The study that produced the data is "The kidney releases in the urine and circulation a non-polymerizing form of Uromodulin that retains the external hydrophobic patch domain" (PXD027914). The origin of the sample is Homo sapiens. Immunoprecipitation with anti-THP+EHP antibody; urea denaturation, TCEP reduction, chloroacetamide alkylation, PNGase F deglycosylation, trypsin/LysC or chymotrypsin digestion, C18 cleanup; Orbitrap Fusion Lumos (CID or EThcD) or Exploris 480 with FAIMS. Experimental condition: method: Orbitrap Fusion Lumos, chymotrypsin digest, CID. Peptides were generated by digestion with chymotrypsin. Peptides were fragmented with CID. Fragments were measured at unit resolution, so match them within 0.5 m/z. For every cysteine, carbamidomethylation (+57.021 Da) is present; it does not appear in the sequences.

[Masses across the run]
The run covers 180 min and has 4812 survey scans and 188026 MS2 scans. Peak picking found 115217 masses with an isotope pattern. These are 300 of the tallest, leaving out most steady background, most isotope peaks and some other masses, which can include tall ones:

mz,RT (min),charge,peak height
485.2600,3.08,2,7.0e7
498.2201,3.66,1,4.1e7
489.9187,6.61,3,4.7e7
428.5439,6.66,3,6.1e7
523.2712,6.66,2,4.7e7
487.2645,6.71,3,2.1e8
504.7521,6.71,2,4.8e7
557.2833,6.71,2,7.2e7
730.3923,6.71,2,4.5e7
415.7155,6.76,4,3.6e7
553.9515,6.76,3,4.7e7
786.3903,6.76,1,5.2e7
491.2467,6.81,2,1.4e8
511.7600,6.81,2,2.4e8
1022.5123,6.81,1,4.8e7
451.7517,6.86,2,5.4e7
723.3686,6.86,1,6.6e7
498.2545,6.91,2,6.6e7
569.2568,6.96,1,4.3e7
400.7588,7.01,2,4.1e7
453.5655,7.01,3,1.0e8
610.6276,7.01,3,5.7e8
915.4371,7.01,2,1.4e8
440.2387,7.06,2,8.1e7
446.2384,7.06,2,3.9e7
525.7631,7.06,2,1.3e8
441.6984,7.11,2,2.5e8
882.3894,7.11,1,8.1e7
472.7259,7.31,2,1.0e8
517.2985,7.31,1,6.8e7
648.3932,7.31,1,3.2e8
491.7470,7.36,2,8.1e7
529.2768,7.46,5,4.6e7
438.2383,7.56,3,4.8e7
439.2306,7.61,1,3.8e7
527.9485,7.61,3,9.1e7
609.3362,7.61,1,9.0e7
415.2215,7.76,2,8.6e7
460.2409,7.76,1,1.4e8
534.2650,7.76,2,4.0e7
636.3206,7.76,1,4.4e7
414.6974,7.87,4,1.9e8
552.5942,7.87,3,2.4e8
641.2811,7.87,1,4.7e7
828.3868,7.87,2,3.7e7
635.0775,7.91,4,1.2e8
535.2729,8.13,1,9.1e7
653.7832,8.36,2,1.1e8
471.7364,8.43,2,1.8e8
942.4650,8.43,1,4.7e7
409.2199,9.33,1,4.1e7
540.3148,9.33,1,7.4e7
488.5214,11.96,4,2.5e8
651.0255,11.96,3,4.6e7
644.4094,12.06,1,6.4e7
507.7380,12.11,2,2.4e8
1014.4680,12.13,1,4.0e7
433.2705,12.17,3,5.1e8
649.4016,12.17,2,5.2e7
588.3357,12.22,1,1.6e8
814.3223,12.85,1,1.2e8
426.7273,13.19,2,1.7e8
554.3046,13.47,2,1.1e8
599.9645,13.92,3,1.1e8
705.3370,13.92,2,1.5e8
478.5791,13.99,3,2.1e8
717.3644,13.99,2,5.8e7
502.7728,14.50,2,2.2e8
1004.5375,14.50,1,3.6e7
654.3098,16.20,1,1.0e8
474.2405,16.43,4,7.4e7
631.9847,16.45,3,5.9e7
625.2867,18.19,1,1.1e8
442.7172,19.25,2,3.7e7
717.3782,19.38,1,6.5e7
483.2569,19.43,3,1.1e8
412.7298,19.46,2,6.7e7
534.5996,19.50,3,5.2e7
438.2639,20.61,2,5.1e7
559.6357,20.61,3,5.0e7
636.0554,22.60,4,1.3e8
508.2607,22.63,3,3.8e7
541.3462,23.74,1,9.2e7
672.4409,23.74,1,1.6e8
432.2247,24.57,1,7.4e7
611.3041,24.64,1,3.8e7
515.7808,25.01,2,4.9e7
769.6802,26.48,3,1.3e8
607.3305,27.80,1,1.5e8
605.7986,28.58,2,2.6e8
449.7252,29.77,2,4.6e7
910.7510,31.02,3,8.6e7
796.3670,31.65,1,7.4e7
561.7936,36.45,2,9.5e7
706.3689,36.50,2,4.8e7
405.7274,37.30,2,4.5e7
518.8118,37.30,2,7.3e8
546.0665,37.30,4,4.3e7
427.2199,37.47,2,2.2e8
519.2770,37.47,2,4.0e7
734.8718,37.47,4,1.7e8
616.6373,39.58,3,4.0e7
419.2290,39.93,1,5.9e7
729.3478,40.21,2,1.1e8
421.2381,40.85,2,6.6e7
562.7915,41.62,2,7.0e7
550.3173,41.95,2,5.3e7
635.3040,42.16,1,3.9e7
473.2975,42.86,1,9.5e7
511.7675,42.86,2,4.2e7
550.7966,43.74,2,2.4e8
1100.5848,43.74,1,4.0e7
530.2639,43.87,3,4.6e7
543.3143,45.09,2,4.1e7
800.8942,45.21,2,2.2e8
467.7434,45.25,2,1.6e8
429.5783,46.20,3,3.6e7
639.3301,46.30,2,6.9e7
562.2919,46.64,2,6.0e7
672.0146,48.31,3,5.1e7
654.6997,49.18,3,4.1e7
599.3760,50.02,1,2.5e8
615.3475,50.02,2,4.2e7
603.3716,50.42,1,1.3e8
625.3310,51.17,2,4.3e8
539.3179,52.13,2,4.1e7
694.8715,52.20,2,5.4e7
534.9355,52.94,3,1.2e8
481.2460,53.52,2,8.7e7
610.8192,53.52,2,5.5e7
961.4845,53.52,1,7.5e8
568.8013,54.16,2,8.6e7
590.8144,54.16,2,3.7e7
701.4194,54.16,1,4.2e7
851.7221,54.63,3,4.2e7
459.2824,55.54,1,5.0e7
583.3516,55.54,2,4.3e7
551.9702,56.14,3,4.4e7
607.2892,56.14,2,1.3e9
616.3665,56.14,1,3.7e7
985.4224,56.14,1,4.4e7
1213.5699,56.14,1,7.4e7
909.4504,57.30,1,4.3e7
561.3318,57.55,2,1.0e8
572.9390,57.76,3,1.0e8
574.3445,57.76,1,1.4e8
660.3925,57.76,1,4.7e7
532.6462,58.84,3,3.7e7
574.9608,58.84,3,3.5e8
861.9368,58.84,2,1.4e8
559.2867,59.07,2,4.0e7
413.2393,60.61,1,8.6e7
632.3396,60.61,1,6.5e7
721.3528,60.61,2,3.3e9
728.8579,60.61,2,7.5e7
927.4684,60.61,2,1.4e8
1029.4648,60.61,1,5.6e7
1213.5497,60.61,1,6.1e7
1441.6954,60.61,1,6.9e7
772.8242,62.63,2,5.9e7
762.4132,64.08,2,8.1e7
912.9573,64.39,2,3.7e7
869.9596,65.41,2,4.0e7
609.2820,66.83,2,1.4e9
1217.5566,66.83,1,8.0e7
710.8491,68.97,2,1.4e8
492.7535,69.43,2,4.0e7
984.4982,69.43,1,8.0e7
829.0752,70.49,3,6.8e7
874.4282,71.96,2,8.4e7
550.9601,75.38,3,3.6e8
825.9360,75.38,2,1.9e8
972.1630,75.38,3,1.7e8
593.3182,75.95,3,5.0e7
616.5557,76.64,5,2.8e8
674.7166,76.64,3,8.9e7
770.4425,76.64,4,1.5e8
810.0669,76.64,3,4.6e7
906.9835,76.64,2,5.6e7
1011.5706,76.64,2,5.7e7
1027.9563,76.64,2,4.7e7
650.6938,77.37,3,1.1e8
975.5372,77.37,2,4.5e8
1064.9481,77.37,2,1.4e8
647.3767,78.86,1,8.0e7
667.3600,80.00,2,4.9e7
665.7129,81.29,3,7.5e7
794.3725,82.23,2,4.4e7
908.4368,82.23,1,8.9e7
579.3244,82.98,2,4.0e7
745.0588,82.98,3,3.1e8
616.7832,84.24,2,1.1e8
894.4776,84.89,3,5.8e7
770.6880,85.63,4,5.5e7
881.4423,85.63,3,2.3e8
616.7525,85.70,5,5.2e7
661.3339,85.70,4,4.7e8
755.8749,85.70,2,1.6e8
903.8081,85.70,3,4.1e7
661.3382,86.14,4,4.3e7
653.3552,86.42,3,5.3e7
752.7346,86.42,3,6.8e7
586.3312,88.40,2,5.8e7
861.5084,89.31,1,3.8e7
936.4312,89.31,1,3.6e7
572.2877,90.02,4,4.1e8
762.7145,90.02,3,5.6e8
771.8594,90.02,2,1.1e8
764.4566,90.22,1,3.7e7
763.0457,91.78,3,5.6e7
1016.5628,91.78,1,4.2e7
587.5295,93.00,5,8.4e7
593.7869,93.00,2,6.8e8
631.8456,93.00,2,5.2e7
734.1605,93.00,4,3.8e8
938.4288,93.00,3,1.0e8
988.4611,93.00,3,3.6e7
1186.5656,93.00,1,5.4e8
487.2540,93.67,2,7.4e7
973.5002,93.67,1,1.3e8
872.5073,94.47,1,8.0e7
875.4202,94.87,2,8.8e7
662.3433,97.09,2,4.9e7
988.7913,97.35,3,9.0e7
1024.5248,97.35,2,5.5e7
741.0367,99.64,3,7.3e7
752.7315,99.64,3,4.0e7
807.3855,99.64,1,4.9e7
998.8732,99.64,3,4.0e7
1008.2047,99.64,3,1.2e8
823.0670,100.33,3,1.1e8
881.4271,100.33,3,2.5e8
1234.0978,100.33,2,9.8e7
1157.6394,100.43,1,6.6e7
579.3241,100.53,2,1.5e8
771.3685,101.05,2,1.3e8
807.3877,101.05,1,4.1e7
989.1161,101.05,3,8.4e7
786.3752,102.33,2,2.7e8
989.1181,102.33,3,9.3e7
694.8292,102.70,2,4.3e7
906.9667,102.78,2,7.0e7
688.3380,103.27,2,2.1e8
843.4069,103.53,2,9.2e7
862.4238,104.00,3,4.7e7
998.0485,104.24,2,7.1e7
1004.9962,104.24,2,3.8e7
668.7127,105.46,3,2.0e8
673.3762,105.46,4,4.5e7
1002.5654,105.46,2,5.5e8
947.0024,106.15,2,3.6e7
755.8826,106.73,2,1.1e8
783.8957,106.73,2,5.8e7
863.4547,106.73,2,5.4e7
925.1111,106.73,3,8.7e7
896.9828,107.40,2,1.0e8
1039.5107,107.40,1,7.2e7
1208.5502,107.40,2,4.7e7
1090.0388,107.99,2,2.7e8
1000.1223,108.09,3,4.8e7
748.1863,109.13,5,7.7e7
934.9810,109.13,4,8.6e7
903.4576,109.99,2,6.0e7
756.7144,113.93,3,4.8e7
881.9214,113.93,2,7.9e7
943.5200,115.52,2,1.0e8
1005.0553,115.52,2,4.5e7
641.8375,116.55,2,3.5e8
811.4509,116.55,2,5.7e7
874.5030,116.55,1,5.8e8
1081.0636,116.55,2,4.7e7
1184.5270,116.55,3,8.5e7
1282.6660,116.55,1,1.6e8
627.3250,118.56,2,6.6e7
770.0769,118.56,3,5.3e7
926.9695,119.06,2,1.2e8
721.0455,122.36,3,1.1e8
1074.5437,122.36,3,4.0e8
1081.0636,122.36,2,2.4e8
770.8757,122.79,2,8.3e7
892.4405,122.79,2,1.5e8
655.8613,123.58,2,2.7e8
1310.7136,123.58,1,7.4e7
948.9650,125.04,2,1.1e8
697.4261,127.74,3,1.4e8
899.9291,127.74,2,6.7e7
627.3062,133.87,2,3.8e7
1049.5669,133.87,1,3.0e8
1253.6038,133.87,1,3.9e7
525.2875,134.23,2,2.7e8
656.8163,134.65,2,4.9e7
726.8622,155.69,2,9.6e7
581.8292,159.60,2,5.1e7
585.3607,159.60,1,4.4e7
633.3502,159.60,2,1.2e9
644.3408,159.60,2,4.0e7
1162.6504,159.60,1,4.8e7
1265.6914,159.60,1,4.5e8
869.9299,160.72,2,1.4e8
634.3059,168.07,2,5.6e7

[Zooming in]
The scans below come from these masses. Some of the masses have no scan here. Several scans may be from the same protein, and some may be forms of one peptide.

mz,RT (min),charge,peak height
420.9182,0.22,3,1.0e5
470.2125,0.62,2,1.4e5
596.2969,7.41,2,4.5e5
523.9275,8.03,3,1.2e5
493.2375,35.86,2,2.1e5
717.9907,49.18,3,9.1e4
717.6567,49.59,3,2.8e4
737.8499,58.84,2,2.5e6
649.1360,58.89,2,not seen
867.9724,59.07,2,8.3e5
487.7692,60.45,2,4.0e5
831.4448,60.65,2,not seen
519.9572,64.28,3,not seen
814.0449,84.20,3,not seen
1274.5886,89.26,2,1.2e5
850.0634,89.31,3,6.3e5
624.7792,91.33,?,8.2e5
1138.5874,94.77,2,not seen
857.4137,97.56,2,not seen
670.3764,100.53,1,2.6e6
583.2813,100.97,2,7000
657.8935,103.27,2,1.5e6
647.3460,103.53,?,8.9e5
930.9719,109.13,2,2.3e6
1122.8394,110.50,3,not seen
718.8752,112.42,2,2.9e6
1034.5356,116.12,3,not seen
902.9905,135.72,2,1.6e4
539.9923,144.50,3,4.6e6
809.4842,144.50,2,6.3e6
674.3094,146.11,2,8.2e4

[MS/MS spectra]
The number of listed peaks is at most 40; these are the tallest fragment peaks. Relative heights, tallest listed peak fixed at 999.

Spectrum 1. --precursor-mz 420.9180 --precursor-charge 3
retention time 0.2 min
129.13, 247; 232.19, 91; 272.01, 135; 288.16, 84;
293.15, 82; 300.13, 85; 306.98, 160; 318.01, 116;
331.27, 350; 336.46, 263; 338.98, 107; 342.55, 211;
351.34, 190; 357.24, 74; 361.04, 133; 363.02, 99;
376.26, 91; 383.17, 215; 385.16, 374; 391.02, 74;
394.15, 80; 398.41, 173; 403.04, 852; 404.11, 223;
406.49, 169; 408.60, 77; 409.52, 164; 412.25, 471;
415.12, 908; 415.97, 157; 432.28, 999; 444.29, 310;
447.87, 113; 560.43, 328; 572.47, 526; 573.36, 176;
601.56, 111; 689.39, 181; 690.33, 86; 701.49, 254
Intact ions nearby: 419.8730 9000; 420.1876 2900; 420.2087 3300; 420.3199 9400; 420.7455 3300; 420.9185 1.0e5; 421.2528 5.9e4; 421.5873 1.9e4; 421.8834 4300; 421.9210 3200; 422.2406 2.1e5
Proposed peptide: RSSIKEKTVGR (confident, 99%)
Source protein: Inter-alpha-trypsin inhibitor heavy chain H2 (ITIH2, P19823)
Identified fragments:
232.19 y2+ +GR
432.28 y4+ +TV
560.43 y5+ +K
689.39 y6+ +E
409.52 y7++ +K
444.29 b4+
572.47 b5+ +K
701.49 b6+ +E
351.34 b6++
336.46 y6-H2O++
406.49 b7-H2O++
129.13 a1+
331.27 y3+ or b3+
573.36 b5+ isotope
690.33 y6+ isotope

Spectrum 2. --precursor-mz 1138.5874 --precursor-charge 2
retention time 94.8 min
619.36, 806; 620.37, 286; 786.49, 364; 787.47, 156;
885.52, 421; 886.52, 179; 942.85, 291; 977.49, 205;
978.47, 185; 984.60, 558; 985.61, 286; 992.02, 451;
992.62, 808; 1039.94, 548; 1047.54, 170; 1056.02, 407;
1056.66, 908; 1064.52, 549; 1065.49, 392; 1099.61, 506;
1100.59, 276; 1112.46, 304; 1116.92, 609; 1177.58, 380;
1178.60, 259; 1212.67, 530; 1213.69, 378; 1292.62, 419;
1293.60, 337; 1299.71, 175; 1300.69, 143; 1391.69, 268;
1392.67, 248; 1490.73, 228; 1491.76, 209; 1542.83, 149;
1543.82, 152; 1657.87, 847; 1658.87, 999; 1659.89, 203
Proposed peptide: TPKVTCVVVDISKDDPEVQF (fairly confident, 90%)
Identified fragments:
619.36 y5+
977.49 y8+ +KDD
1064.52 y9+ +S
1177.58 y10+ +I
1292.62 y11+ +D
1391.69 y12+ +V
1490.73 y13+ +V
786.49 b7+
885.52 b8+ +V
984.60 b9+ +V
1099.61 b10+ +D
1212.67 b11+ +I
1299.71 b12+ +S
1542.83 b14+ +KD
1657.87 b15+ +D
992.02 b18++ +PEV
1056.02 b19++ +Q
1047.54 y9-NH3+
620.37 y5+ isotope
787.47 b7+ isotope
886.52 b8+ isotope
985.61 b9+ isotope
1065.49 y9+ isotope
1100.59 b10+ isotope
1178.60 y10+ isotope
1213.69 b11+ isotope
1293.60 y11+ isotope
1300.69 b12+ isotope
1392.67 y12+ isotope
1491.76 y13+ isotope
1543.82 b14+ isotope
1658.87 b15+ isotope

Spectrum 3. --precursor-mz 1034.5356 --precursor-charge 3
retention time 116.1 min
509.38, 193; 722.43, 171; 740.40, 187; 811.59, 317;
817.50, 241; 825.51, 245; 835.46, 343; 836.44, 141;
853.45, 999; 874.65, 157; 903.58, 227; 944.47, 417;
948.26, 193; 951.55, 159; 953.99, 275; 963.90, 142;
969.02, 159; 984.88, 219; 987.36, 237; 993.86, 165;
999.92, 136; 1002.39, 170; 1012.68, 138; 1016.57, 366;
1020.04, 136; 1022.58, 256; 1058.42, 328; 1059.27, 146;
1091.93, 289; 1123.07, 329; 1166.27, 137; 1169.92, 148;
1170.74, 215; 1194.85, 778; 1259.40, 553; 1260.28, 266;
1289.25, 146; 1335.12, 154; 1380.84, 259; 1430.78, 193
Proposed peptide: LEVNEEGSEAAASTAVVIAGRSLNPNRVTF (fairly confident, 90%)
Source protein: Antithrombin-III (SERPINC1, P01008)
Identified fragments:
951.55 y18++
1022.58 y20++ +AA
1123.07 y22++ +EA
1166.27 y23++ +S
1194.85 y24++ +G
1259.40 y25++ +E
1380.84 y27++ +NE
953.99 y28+++ +V
987.36 b9+
1058.42 b10+ or y21++

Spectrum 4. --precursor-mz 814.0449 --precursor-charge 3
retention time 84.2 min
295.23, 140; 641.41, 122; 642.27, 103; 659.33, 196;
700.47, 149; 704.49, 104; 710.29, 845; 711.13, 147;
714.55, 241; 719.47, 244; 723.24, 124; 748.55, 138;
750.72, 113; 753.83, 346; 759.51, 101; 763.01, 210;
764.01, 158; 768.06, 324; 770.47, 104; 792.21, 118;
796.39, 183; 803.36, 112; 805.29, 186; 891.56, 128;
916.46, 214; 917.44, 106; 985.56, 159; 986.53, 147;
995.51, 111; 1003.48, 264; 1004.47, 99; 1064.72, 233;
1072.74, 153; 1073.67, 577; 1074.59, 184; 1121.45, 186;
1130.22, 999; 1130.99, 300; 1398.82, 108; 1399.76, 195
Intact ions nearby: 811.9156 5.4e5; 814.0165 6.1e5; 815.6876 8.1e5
Proposed peptide: MLLATEEQSPGEGDGNCVTRIY (fairly confident, 90%)
Source protein: Ceruloplasmin (CP, P00450)
Identified fragments:
295.23 y2+ +IY
719.47 y13++
763.01 y14++ +S
891.56 y16++ +EQ
659.33 b6+
916.46 b8+ +EQ
1003.48 b9+ +S
995.51 b19++
1073.67 b20++ +R
1130.22 b21++ +I
710.29 y13-H2O++
641.41 b6-H2O+
770.47 b7-H2O+
985.56 b9-H2O+
1064.72 b20-H2O++
917.44 b8+ isotope
1004.47 b9+ isotope

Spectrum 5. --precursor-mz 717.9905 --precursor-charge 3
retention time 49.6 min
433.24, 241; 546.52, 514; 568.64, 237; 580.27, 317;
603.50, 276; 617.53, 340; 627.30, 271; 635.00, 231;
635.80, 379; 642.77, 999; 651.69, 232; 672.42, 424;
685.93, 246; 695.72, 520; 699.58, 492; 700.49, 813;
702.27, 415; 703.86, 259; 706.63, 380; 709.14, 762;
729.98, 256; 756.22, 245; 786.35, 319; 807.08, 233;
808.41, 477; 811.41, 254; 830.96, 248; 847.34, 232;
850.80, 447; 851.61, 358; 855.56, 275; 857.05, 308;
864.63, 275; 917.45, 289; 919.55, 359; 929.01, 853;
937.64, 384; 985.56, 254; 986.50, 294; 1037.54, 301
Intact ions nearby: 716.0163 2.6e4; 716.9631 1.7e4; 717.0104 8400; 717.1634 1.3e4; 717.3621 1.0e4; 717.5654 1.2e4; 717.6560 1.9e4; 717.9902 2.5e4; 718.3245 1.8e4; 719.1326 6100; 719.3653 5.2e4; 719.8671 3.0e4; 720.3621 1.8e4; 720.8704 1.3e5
Proposed peptide: NYPHTSVTDVTQNNFHNY at M+1 (fairly confident, 90%)
Source protein: Inter-alpha-trypsin inhibitor heavy chain H2 (ITIH2, P19823)
Identified fragments:
433.24 y3+ +HNY
580.27 y4+ +F
808.41 y6+ +NN
1037.54 y8+ +TQ
568.64 y9++ +V
937.64 y16++
700.49 b6+
672.42 b12++
786.35 b14++ +NN
985.56 b17++ +FHN
811.41 y14-H2O++

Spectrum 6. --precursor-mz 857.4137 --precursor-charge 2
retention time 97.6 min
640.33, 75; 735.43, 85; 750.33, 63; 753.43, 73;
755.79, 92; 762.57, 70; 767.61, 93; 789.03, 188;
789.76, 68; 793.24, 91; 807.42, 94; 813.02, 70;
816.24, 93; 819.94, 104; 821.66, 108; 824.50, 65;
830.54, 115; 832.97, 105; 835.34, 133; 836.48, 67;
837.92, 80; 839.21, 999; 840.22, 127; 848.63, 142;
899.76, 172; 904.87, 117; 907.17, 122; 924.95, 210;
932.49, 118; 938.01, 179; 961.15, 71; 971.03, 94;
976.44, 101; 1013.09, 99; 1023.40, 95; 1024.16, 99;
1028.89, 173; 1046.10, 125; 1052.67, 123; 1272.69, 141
Proposed peptide: LMGMGNEIDLHTVHF (tentative, 60%)
Source protein: Ceruloplasmin (CP, P00450), if the peptide is right
Identified fragments:
640.33 y5+
753.43 y6+ +L
735.43 y6-H2O+ or y13++
848.63 precursor-H2O++

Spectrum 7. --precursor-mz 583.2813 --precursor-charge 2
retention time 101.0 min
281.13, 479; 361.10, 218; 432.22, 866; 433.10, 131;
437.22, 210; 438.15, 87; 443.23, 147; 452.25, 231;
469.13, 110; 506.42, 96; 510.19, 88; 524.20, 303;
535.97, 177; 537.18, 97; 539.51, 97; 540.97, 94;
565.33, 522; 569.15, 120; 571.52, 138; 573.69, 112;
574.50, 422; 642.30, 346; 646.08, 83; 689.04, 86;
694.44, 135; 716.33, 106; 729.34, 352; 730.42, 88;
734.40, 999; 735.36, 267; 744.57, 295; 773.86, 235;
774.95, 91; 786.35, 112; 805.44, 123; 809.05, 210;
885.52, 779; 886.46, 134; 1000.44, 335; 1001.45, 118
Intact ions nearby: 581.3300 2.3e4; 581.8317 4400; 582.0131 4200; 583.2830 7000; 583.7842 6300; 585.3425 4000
Proposed peptide: TCVAPLSGVDF (confident, 99%)
Source protein: Alpha-1B-glycoprotein (A1BG, P04217)
Identified fragments:
281.13 y2+ +DF
437.22 y4+ +GV
524.20 y5+ +S
734.40 y7+ +PL
805.44 y8+ +A
361.10 b3+ +TCV
432.22 b4+ +A
642.30 b6+ +PL
729.34 b7+ +S
786.35 b8+ +G
885.52 b9+ +V
1000.44 b10+ +D
716.33 y7-H2O+
574.50 precursor-H2O++
433.10 b4+ isotope
438.15 y4+ isotope
730.42 b7+ isotope
735.36 y7+ isotope
1001.45 b10+ isotope

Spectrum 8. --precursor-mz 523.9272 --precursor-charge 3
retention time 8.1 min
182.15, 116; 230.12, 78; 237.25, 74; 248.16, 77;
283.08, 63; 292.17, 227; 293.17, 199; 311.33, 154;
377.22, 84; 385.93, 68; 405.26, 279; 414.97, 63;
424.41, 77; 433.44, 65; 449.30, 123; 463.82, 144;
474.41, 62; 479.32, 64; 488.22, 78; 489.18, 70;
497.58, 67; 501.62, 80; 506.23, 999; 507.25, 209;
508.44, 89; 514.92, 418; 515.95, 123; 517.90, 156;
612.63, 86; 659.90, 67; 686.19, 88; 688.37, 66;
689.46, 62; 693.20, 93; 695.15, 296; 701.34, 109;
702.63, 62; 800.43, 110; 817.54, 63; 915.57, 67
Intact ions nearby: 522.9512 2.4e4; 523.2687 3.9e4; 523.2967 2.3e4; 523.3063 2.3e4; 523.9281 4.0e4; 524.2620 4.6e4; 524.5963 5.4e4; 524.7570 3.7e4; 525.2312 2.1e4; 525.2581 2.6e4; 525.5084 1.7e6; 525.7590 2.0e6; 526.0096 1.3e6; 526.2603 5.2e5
Proposed peptide: ANGRQKDVDKEFY (confident, 99%)
Source protein: Ceruloplasmin (CP, P00450)
Identified fragments:
182.15 y1+ +Y
701.34 y5+
800.43 y6+ +V
915.57 y7+ +D
693.20 y11++
385.93 b7++
695.15 b12++
463.82 b12+++
449.30 y7-H2O++
612.63 b11-H2O++

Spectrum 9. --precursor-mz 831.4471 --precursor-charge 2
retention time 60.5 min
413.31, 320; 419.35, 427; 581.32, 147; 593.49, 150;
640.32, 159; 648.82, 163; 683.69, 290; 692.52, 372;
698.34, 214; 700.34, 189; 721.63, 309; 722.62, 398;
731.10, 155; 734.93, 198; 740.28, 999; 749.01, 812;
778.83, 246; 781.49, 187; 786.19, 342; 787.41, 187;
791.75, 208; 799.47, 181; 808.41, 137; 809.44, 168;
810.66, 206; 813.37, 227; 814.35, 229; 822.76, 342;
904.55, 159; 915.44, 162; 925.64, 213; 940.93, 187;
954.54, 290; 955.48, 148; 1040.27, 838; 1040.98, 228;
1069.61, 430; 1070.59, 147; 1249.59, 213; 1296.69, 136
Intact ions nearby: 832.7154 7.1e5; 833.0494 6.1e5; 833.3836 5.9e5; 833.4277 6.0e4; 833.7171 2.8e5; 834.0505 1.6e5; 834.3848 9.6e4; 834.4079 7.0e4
Proposed peptide: KNVKENIQDNISLF (fairly confident, 90%)
Source protein: Inter-alpha-trypsin inhibitor heavy chain H2 (ITIH2, P19823)
Identified fragments:
593.49 y5+
954.54 b8+
1069.61 b9+ +D
1296.69 b11+ +NI
648.82 b11++
692.52 b12++ +S
749.01 b13++ +L
581.32 b5-H2O+
808.41 b7-H2O+
809.44 b7-NH3+
822.76 precursor-H2O++
955.48 b8+ isotope
1070.59 b9+ isotope

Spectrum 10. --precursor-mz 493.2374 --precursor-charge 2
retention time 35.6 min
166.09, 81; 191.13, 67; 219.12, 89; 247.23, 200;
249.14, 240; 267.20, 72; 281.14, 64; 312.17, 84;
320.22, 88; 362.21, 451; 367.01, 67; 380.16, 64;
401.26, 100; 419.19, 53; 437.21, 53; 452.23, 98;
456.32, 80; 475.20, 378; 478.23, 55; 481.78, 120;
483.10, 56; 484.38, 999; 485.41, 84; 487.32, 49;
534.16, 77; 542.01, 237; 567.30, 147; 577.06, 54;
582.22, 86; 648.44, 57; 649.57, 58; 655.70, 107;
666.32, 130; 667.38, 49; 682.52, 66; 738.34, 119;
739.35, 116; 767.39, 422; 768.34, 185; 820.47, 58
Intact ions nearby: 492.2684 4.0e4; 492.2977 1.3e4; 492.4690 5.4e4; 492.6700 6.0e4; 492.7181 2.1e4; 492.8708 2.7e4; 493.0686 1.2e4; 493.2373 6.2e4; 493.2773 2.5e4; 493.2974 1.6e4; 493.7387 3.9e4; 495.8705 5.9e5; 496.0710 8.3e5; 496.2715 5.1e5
Proposed peptide: SMTVDGKTF (confident, 99%)
Source protein: Inter-alpha-trypsin inhibitor heavy chain H2 (ITIH2, P19823)
Identified fragments:
166.09 y1+ +F
267.20 y2+ +T
452.23 y4+ +GK
567.30 y5+ +D
666.32 y6+ +V
767.39 y7+ +T
219.12 b2+ +SM
320.22 b3+ +T
419.19 b4+ +V
534.16 b5+ +D
820.47 b8+ +GKT
249.14 y2-H2O+
648.44 y6-H2O+
401.26 b4-H2O+
191.13 a2+
484.38 precursor-H2O++
667.38 y6+ isotope
768.34 y7+ isotope

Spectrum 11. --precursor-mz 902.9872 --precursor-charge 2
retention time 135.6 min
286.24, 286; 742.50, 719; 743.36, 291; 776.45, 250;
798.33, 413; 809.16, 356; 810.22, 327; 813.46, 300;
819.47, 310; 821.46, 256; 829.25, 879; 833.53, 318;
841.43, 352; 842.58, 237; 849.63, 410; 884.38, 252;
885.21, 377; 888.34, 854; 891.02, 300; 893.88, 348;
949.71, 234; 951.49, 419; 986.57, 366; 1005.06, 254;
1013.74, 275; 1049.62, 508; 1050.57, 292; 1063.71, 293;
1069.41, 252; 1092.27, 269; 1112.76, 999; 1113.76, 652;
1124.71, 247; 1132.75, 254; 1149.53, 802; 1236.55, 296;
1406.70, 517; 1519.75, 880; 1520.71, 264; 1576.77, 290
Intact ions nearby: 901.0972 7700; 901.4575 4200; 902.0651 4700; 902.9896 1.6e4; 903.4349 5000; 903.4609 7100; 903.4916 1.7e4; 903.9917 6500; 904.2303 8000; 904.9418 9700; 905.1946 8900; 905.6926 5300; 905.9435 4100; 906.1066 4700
Proposed peptide: STVDQVKDLYSGLIGPL (fairly confident, 90%)
Source protein: Ceruloplasmin (CP, P00450)
Identified fragments:
286.24 y3+ +GPL
819.47 y8+
809.16 y15++
986.57 b9+
1149.53 b10+ +Y
1236.55 b11+ +S
1406.70 b13+ +GL
1519.75 b14+ +I
1576.77 b15+ +G
893.88 precursor-H2O++
1520.71 b14+ isotope

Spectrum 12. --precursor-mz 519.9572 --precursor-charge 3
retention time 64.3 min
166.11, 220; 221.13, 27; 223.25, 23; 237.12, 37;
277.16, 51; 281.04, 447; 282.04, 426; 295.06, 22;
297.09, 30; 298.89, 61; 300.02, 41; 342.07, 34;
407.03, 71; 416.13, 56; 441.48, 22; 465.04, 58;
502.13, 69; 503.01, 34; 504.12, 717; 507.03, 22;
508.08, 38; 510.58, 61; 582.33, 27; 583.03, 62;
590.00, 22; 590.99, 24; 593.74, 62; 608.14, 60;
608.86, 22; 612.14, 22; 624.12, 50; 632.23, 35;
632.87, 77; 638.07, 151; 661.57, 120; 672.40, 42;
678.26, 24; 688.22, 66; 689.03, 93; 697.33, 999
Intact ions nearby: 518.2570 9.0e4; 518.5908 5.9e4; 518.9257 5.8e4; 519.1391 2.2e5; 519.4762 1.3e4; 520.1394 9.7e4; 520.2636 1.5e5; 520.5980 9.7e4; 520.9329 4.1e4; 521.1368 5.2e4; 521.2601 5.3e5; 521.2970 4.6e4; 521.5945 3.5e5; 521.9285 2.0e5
Proposed peptide: unassigned

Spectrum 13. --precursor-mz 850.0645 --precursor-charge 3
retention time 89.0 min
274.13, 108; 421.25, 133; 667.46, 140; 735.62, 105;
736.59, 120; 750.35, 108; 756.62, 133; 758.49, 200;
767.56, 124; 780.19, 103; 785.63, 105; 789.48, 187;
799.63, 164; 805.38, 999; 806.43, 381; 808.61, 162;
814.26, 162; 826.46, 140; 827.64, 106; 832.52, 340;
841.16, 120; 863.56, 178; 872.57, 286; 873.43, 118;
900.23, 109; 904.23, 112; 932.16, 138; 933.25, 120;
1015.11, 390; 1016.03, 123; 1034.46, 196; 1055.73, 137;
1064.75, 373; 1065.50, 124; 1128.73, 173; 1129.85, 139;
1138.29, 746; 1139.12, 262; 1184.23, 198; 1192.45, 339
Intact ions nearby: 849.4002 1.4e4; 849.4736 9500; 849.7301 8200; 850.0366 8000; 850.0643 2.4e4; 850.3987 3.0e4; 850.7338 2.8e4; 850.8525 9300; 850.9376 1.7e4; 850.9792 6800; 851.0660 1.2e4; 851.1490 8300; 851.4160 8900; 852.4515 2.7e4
Proposed peptide: SWFVDDVEVHTAQTQPREEQF (confident, 99%)
Identified fragments:
805.38 y6+
1034.46 y8+ +TQ
736.59 y12++
900.23 y15++ +VEV
1015.11 y17++ +DD
1064.75 y18++ +V
1138.29 y19++ +F
274.13 b2+ +SW
421.25 b3+ +F
750.35 b6+ +VDD
808.61 b14++
872.57 b15++ +Q
1192.45 b20++
799.63 b14-H2O++
863.56 b15-H2O++
806.43 y6+ isotope

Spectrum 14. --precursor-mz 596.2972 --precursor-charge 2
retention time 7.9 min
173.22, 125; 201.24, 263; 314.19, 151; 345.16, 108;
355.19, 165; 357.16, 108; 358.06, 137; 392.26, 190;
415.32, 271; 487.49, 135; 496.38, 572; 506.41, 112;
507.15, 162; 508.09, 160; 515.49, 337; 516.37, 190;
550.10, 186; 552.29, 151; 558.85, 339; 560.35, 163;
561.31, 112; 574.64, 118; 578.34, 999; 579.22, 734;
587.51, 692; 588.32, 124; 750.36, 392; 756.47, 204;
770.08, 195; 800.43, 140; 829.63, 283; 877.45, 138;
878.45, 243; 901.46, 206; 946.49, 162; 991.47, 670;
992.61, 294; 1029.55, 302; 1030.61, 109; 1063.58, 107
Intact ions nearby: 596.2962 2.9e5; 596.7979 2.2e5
Proposed peptide: TVLQNEDTKSG (confident, 99%)
Source protein: Ceruloplasmin (CP, P00450)
Identified fragments:
392.26 y4+
507.15 y5+ +D
750.36 y7+ +NE
878.45 y8+ +Q
991.47 y9+ +L
496.38 y9++
201.24 b2+ +TV
314.19 b3+ +L
800.43 b7+
901.46 b8+ +T
1029.55 b9+ +K
515.49 b9++
558.85 b10++ +S
173.22 a2+
587.51 precursor-H2O++
992.61 y9+ isotope
1030.61 b9+ isotope

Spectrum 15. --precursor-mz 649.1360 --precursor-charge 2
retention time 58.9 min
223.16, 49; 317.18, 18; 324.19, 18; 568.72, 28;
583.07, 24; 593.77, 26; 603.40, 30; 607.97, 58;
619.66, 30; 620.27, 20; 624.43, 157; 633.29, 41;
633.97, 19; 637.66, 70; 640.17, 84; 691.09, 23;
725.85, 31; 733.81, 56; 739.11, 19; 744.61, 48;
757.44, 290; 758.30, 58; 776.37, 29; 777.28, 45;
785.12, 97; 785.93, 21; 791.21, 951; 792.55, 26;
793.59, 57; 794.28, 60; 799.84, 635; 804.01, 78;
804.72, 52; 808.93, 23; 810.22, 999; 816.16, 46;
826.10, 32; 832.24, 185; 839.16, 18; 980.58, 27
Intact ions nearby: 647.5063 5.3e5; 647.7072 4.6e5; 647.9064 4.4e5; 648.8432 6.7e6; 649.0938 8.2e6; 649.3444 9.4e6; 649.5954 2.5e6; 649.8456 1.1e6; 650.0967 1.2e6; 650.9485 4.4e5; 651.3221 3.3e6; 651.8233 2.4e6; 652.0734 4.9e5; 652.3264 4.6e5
Proposed peptide: unidentified

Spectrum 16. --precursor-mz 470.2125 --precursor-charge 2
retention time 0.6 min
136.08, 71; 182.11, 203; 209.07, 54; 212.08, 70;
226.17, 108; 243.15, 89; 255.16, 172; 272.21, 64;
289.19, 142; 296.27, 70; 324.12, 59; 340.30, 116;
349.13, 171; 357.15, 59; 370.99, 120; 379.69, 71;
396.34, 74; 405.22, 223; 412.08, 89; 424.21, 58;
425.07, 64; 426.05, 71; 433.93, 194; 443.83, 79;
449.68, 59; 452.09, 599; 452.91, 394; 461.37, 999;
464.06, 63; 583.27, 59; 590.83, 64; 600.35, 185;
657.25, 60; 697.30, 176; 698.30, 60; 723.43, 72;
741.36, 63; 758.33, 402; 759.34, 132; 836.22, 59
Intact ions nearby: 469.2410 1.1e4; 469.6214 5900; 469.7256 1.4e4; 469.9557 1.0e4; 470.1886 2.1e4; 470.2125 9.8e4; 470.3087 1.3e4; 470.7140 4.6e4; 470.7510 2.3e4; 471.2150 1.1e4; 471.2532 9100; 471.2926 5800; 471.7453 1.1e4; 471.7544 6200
Proposed peptide: NKNNEGTY (confident, 99%)
Source protein: Ceruloplasmin (CP, P00450)
Identified fragments:
182.11 y1+ +Y
697.30 y6+
243.15 b2+ +NK
357.15 b3+ +N
600.35 b5+ +NE
657.25 b6+ +G
758.33 b7+ +T
226.17 b2-NH3+
741.36 b7-NH3+
340.30 y3+ or b3-NH3+
461.37 precursor-H2O++
136.08 Y immonium
698.30 y6+ isotope
759.34 b7+ isotope

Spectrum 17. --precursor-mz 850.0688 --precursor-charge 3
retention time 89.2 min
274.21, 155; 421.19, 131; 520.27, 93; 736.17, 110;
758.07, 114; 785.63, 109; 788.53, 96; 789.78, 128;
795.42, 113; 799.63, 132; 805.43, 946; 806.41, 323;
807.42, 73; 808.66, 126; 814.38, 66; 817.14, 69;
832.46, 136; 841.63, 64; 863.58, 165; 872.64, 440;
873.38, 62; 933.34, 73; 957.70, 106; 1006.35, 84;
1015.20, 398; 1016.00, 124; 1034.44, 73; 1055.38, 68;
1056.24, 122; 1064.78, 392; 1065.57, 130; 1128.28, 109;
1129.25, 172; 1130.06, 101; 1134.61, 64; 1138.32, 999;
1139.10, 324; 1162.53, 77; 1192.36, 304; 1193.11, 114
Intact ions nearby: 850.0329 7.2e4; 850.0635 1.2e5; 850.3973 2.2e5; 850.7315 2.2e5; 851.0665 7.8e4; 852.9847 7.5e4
The same precursor as scan 13 and at about the same time. The peaks in common include scan 13's b15++, b20++, y6+, y8+, y12++, y17++, y18++ and y19++.
Proposed peptide: SWFVDDVEVHTAQTQPREEQF (fairly confident, 90%)
Identified fragments:
805.43 y6+
933.34 y7+ +Q
1034.44 y8+ +T
1162.53 y9+ +Q
736.17 y12++ +HTA
957.70 y16++
1015.20 y17++ +D
1064.78 y18++ +V
1138.32 y19++ +F
274.21 b2+ +SW
421.19 b3+ +F
520.27 b4+ +V
758.07 b13++
808.66 b14++ +T
872.64 b15++ +Q
1128.28 b19++
1192.36 b20++ +Q
795.42 b20+++
788.53 y6-NH3+
841.63 y14-H2O++
1129.25 y19-H2O++
799.63 b14-H2O++
863.58 b15-H2O++
806.41 y6+ isotope

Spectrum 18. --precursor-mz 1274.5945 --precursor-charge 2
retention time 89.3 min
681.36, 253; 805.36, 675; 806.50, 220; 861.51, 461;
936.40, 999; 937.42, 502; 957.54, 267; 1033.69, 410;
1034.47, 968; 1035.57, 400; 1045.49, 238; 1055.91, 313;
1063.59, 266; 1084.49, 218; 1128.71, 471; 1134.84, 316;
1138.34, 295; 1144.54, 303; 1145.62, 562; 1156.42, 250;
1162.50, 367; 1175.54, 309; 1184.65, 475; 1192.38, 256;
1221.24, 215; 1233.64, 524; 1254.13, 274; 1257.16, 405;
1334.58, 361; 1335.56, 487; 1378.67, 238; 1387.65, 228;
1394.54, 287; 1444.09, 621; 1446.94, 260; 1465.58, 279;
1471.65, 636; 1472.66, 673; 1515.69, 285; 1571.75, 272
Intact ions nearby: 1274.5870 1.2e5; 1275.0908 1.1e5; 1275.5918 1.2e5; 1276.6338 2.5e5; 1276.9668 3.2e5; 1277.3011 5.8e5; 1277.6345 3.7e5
The same neutral mass as scan 13, in a different charge state and at about the same time. The peaks in common include that scan's y6+, y8+ and y19++.
Proposed peptide: SWFVDDVEVHTAQTQPREEQF (confident, 99%)
Identified fragments:
805.36 y6+
1034.47 y8+ +TQ
1162.50 y9+ +Q
1233.64 y10+ +A
1334.58 y11+ +T
1471.65 y12+ +H
957.54 y16++
1138.34 y19++ +FVD
1063.59 b18++
806.50 y6+ isotope
1035.57 y8+ isotope
1472.66 y12+ isotope

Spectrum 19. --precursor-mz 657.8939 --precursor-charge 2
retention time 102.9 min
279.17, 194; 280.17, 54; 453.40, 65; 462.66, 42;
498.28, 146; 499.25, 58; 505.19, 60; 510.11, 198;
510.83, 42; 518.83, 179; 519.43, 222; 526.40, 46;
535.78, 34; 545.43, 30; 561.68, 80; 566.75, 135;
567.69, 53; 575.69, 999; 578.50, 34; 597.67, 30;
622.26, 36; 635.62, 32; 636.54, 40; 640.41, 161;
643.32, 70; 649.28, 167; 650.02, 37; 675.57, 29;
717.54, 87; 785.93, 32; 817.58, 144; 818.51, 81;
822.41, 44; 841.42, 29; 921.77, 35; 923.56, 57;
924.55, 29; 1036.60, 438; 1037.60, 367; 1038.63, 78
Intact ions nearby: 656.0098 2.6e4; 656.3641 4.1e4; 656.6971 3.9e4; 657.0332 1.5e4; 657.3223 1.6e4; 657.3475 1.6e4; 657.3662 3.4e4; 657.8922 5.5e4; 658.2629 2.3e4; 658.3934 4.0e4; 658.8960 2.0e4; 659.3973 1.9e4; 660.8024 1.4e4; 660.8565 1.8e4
Proposed peptide: IREVPLNTIIF (confident, 99%)
Source protein: Antithrombin-III (SERPINC1, P01008)
Identified fragments:
279.17 y2+ +IF
817.58 y7+
498.28 b4+
822.41 b7+ +PLN
923.56 b8+ +T
1036.60 b9+ +I
518.83 b9++
575.69 b10++ +I
499.25 b4+ isotope
818.51 y7+ isotope
924.55 b8+ isotope
1037.60 b9+ isotope

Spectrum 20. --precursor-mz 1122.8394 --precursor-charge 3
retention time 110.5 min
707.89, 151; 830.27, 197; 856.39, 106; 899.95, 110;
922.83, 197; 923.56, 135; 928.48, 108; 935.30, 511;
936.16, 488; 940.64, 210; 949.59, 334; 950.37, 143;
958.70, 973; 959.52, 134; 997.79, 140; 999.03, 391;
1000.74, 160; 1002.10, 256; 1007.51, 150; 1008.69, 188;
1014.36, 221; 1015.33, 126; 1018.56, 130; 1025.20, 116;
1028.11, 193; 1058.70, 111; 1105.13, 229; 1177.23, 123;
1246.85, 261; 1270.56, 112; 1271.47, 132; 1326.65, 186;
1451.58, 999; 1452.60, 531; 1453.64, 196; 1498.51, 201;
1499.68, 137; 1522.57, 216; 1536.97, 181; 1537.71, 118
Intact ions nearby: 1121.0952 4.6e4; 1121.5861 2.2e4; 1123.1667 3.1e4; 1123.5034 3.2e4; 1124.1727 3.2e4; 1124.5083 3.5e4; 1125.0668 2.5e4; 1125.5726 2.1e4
Proposed peptide: TSLVIENEAGDERMLADAPPQDPSCCSGALY (tentative, 60%)
Source protein: Inter-alpha-trypsin inhibitor heavy chain H2 (ITIH2, P19823), if the peptide is right
Identified fragments:
830.27 y7+
1014.36 y9+ +PS
1451.58 y13+
1522.57 y14+ +A
707.89 b13++
922.83 b17++
958.70 b18++ +A
1536.97 b29++
856.39 b16-H2O++
949.59 b18-H2O++
1177.23 b22++ or y21++
1015.33 y9+ isotope
1452.60 y13+ isotope

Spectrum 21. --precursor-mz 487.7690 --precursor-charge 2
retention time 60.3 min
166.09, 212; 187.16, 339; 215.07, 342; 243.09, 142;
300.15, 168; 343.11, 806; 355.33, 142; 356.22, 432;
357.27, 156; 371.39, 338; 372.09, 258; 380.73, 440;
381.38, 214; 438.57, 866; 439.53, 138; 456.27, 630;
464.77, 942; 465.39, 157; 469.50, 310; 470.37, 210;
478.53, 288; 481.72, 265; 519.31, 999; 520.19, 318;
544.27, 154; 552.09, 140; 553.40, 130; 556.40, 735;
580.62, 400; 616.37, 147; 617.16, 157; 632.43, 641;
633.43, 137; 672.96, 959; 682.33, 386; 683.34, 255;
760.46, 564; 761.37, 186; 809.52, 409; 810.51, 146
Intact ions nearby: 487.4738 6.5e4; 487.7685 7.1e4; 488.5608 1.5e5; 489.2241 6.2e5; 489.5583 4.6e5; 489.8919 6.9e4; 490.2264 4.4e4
Proposed peptide: DVQIPKGAF (confident, 99%)
Source protein: Inter-alpha-trypsin inhibitor heavy chain H2 (ITIH2, P19823)
Identified fragments:
166.09 y1+ +F
519.31 y5+
632.43 y6+ +I
760.46 y7+ +Q
380.73 y7++
215.07 b2+ +DV
343.11 b3+ +Q
456.27 b4+ +I
553.40 b5+ +P
809.52 b8+ +KGA
187.16 a2+
520.19 y5+ isotope
633.43 y6+ isotope
761.37 y7+ isotope
810.51 b8+ isotope

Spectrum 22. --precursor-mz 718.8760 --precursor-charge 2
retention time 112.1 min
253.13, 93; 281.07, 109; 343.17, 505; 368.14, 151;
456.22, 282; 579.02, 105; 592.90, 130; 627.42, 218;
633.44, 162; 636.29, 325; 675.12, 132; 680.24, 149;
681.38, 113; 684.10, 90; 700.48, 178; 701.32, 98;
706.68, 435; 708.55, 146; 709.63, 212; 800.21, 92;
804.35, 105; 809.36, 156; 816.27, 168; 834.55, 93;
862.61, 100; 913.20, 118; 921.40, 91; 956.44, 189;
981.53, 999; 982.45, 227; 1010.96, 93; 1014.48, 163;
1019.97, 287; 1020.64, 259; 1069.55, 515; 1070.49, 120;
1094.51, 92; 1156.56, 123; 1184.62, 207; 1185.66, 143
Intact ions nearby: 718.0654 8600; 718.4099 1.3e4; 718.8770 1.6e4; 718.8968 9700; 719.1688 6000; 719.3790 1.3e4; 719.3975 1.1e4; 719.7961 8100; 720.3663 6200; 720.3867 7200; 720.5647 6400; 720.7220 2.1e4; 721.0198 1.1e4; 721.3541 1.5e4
Relative to scan 21, this peptide measures about 462.21 Da heavier. Shared peaks include scan 21's b3+, b4+ and b8+. Shifted by that mass: scan 21's y5+ to 981.53 (y9+ here), y6+ to 1094.51 (y10+ here).
Proposed peptide: DVQIPKGAFISN(+0.98)F (confident, 98%)
Source protein: Inter-alpha-trypsin inhibitor heavy chain H2 (ITIH2, P19823)
Identified fragments:
281.07 y2+ +N(+0.98)F
368.14 y3+ +S
981.53 y9+
1094.51 y10+ +I
343.17 b3+ +DVQ
456.22 b4+ +I
809.36 b8+
956.44 b9+ +F
1069.55 b10+ +I
1156.56 b11+ +S
579.02 b11++
636.29 b12++ +N(+0.98)
982.45 y9+ isotope
1070.49 b10+ isotope

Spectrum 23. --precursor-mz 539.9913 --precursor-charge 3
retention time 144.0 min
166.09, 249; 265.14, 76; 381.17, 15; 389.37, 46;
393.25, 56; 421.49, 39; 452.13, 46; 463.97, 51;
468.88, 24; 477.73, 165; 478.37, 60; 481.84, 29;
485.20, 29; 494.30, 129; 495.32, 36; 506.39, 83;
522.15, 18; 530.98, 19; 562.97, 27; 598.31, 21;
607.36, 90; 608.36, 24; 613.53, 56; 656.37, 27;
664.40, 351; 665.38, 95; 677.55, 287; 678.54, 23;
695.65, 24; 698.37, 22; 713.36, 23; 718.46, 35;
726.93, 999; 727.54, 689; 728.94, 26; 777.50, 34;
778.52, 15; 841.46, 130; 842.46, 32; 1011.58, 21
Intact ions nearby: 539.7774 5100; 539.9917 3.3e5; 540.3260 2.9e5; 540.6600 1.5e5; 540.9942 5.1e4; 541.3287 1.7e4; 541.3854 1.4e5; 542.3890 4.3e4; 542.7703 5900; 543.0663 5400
Proposed peptide: DLKSVLGQLGITKVF (fairly confident, 90%)
Source protein: Alpha-1-antitrypsin (SERPINA1, P01009)
Identified fragments:
166.09 y1+ +F
265.14 y2+ +V
393.25 y3+ +K
494.30 y4+ +T
607.36 y5+ +I
664.40 y6+ +G
777.50 y7+ +L
389.37 y7++
481.84 y9++ +GQ
695.65 y13++
656.37 b6+
713.36 b7+ +G
841.46 b8+ +Q
421.49 b8++
477.73 b9++ +L
1011.58 b10+ +G
506.39 b10++
562.97 b11++ +I
613.53 b12++ +T
677.55 b13++ +K
726.93 b14++ +V
468.88 b9-H2O++
495.32 y4+ isotope
608.36 y5+ isotope
665.38 y6+ isotope
778.52 y7+ isotope
842.46 b8+ isotope

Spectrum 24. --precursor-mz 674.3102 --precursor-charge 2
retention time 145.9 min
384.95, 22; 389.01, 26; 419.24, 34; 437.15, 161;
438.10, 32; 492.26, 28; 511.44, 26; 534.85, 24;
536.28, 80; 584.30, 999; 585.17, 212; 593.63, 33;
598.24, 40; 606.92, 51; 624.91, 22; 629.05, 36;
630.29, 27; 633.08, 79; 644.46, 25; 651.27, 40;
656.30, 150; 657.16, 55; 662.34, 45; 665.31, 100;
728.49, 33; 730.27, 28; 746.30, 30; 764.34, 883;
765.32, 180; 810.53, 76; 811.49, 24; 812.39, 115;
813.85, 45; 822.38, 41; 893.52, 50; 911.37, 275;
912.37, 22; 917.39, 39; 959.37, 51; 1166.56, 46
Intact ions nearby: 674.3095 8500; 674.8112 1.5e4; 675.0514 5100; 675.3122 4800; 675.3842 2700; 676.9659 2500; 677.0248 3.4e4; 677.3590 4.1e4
Proposed peptide: SSDVFDIFPGTY (confident, 99%)
Source protein: Ceruloplasmin (CP, P00450)
Identified fragments:
437.15 y4+
584.30 y5+ +F
812.39 y7+ +DI
959.37 y8+ +F
536.28 b5+
651.27 b6+ +D
764.34 b7+ +I
911.37 b8+ +F
1166.56 b11+ +PGT
419.24 y4-H2O+
746.30 b7-H2O+
893.52 b8-H2O+
665.31 precursor-H2O++
438.10 y4+ isotope
585.17 y5+ isotope
765.32 b7+ isotope
912.37 b8+ isotope

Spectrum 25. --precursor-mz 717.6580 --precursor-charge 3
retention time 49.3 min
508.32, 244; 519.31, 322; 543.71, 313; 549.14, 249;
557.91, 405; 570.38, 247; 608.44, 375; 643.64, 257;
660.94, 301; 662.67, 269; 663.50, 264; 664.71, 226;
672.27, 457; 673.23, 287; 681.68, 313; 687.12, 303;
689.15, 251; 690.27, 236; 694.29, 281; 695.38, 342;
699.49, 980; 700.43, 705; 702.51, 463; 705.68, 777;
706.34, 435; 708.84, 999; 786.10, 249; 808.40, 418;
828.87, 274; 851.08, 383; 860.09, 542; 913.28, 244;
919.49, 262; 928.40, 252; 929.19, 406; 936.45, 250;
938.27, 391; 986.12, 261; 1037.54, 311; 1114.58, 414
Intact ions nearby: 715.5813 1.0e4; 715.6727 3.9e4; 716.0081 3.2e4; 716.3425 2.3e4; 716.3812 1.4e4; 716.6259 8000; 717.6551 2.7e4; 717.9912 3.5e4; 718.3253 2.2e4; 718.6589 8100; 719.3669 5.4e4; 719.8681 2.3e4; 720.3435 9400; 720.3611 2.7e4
Proposed peptide: NYPHTSVTDVTQNNFHNY (confident, 99%)
Source protein: Inter-alpha-trypsin inhibitor heavy chain H2 (ITIH2, P19823)
Identified fragments:
694.29 y5+
808.40 y6+ +N
936.45 y7+ +Q
1037.54 y8+ +T
519.31 y8++
508.32 b9++
1114.58 b10+ +V
557.91 b10++
608.44 b11++ +T
672.27 b12++ +Q
860.09 b15++ +NNF
919.49 b16-H2O++ or y7-NH3+
928.40 b16++ or y16-H2O++

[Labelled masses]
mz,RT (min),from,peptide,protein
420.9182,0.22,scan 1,RSSIKEKTVGR,ITIH2
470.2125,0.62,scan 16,NKNNEGTY,CP
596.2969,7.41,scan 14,TVLQNEDTKSG,CP
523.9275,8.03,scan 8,ANGRQKDVDKEFY,CP
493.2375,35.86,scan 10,SMTVDGKTF,ITIH2
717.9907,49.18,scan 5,NYPHTSVTDVTQNNFHNY at M+1,ITIH2
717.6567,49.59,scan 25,NYPHTSVTDVTQNNFHNY,ITIH2
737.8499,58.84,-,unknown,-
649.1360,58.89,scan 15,unknown,-
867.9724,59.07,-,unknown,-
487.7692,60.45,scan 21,DVQIPKGAF,ITIH2
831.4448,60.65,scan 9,KNVKENIQDNISLF,ITIH2
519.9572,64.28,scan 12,unknown,-
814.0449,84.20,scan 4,MLLATEEQSPGEGDGNCVTRIY,CP
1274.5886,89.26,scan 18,SWFVDDVEVHTAQTQPREEQF,-
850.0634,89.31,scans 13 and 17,SWFVDDVEVHTAQTQPREEQF,-
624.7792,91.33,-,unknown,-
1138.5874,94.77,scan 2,TPKVTCVVVDISKDDPEVQF,-
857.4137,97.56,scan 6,LMGMGNEIDLHTVHF (uncertain),"CP, if the peptide is right"
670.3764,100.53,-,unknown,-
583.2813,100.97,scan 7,TCVAPLSGVDF,A1BG
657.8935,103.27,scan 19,IREVPLNTIIF,SERPINC1
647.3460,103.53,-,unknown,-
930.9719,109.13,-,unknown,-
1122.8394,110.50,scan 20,TSLVIENEAGDERMLADAPPQDPSCCSGALY (uncertain),"ITIH2, if the peptide is right"
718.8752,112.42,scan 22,DVQIPKGAFISN(+0.98)F,ITIH2
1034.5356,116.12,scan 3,LEVNEEGSEAAASTAVVIAGRSLNPNRVTF,SERPINC1
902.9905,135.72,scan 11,STVDQVKDLYSGLIGPL,CP
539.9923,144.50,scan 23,DLKSVLGQLGITKVF,SERPINA1
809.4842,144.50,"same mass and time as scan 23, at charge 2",DLKSVLGQLGITKVF,SERPINA1
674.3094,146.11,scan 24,SSDVFDIFPGTY,CP

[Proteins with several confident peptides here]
- Scans 1, 5, 9, 10, 21, 22 and 25: 6 peptides of Inter-alpha-trypsin inhibitor heavy chain H2 (ITIH2, P19823). These scans cover residues 107-139, 436-449 and 504-521 of its 946 residues. Scan 20 may belong here too.
- Scans 3 and 19: 2 peptides of Antithrombin-III (SERPINC1, P01008). These scans cover residues 405-434 and 444-454 of its 464 residues.
- Scans 4, 8, 11, 14, 16 and 24: 6 peptides of Ceruloplasmin (CP, P00450). These scans cover residues 158-179, 483-490, 567-579, 881-897, 1012-1023 and 1055-1065 of its 1065 residues. Scan 6 may belong here too.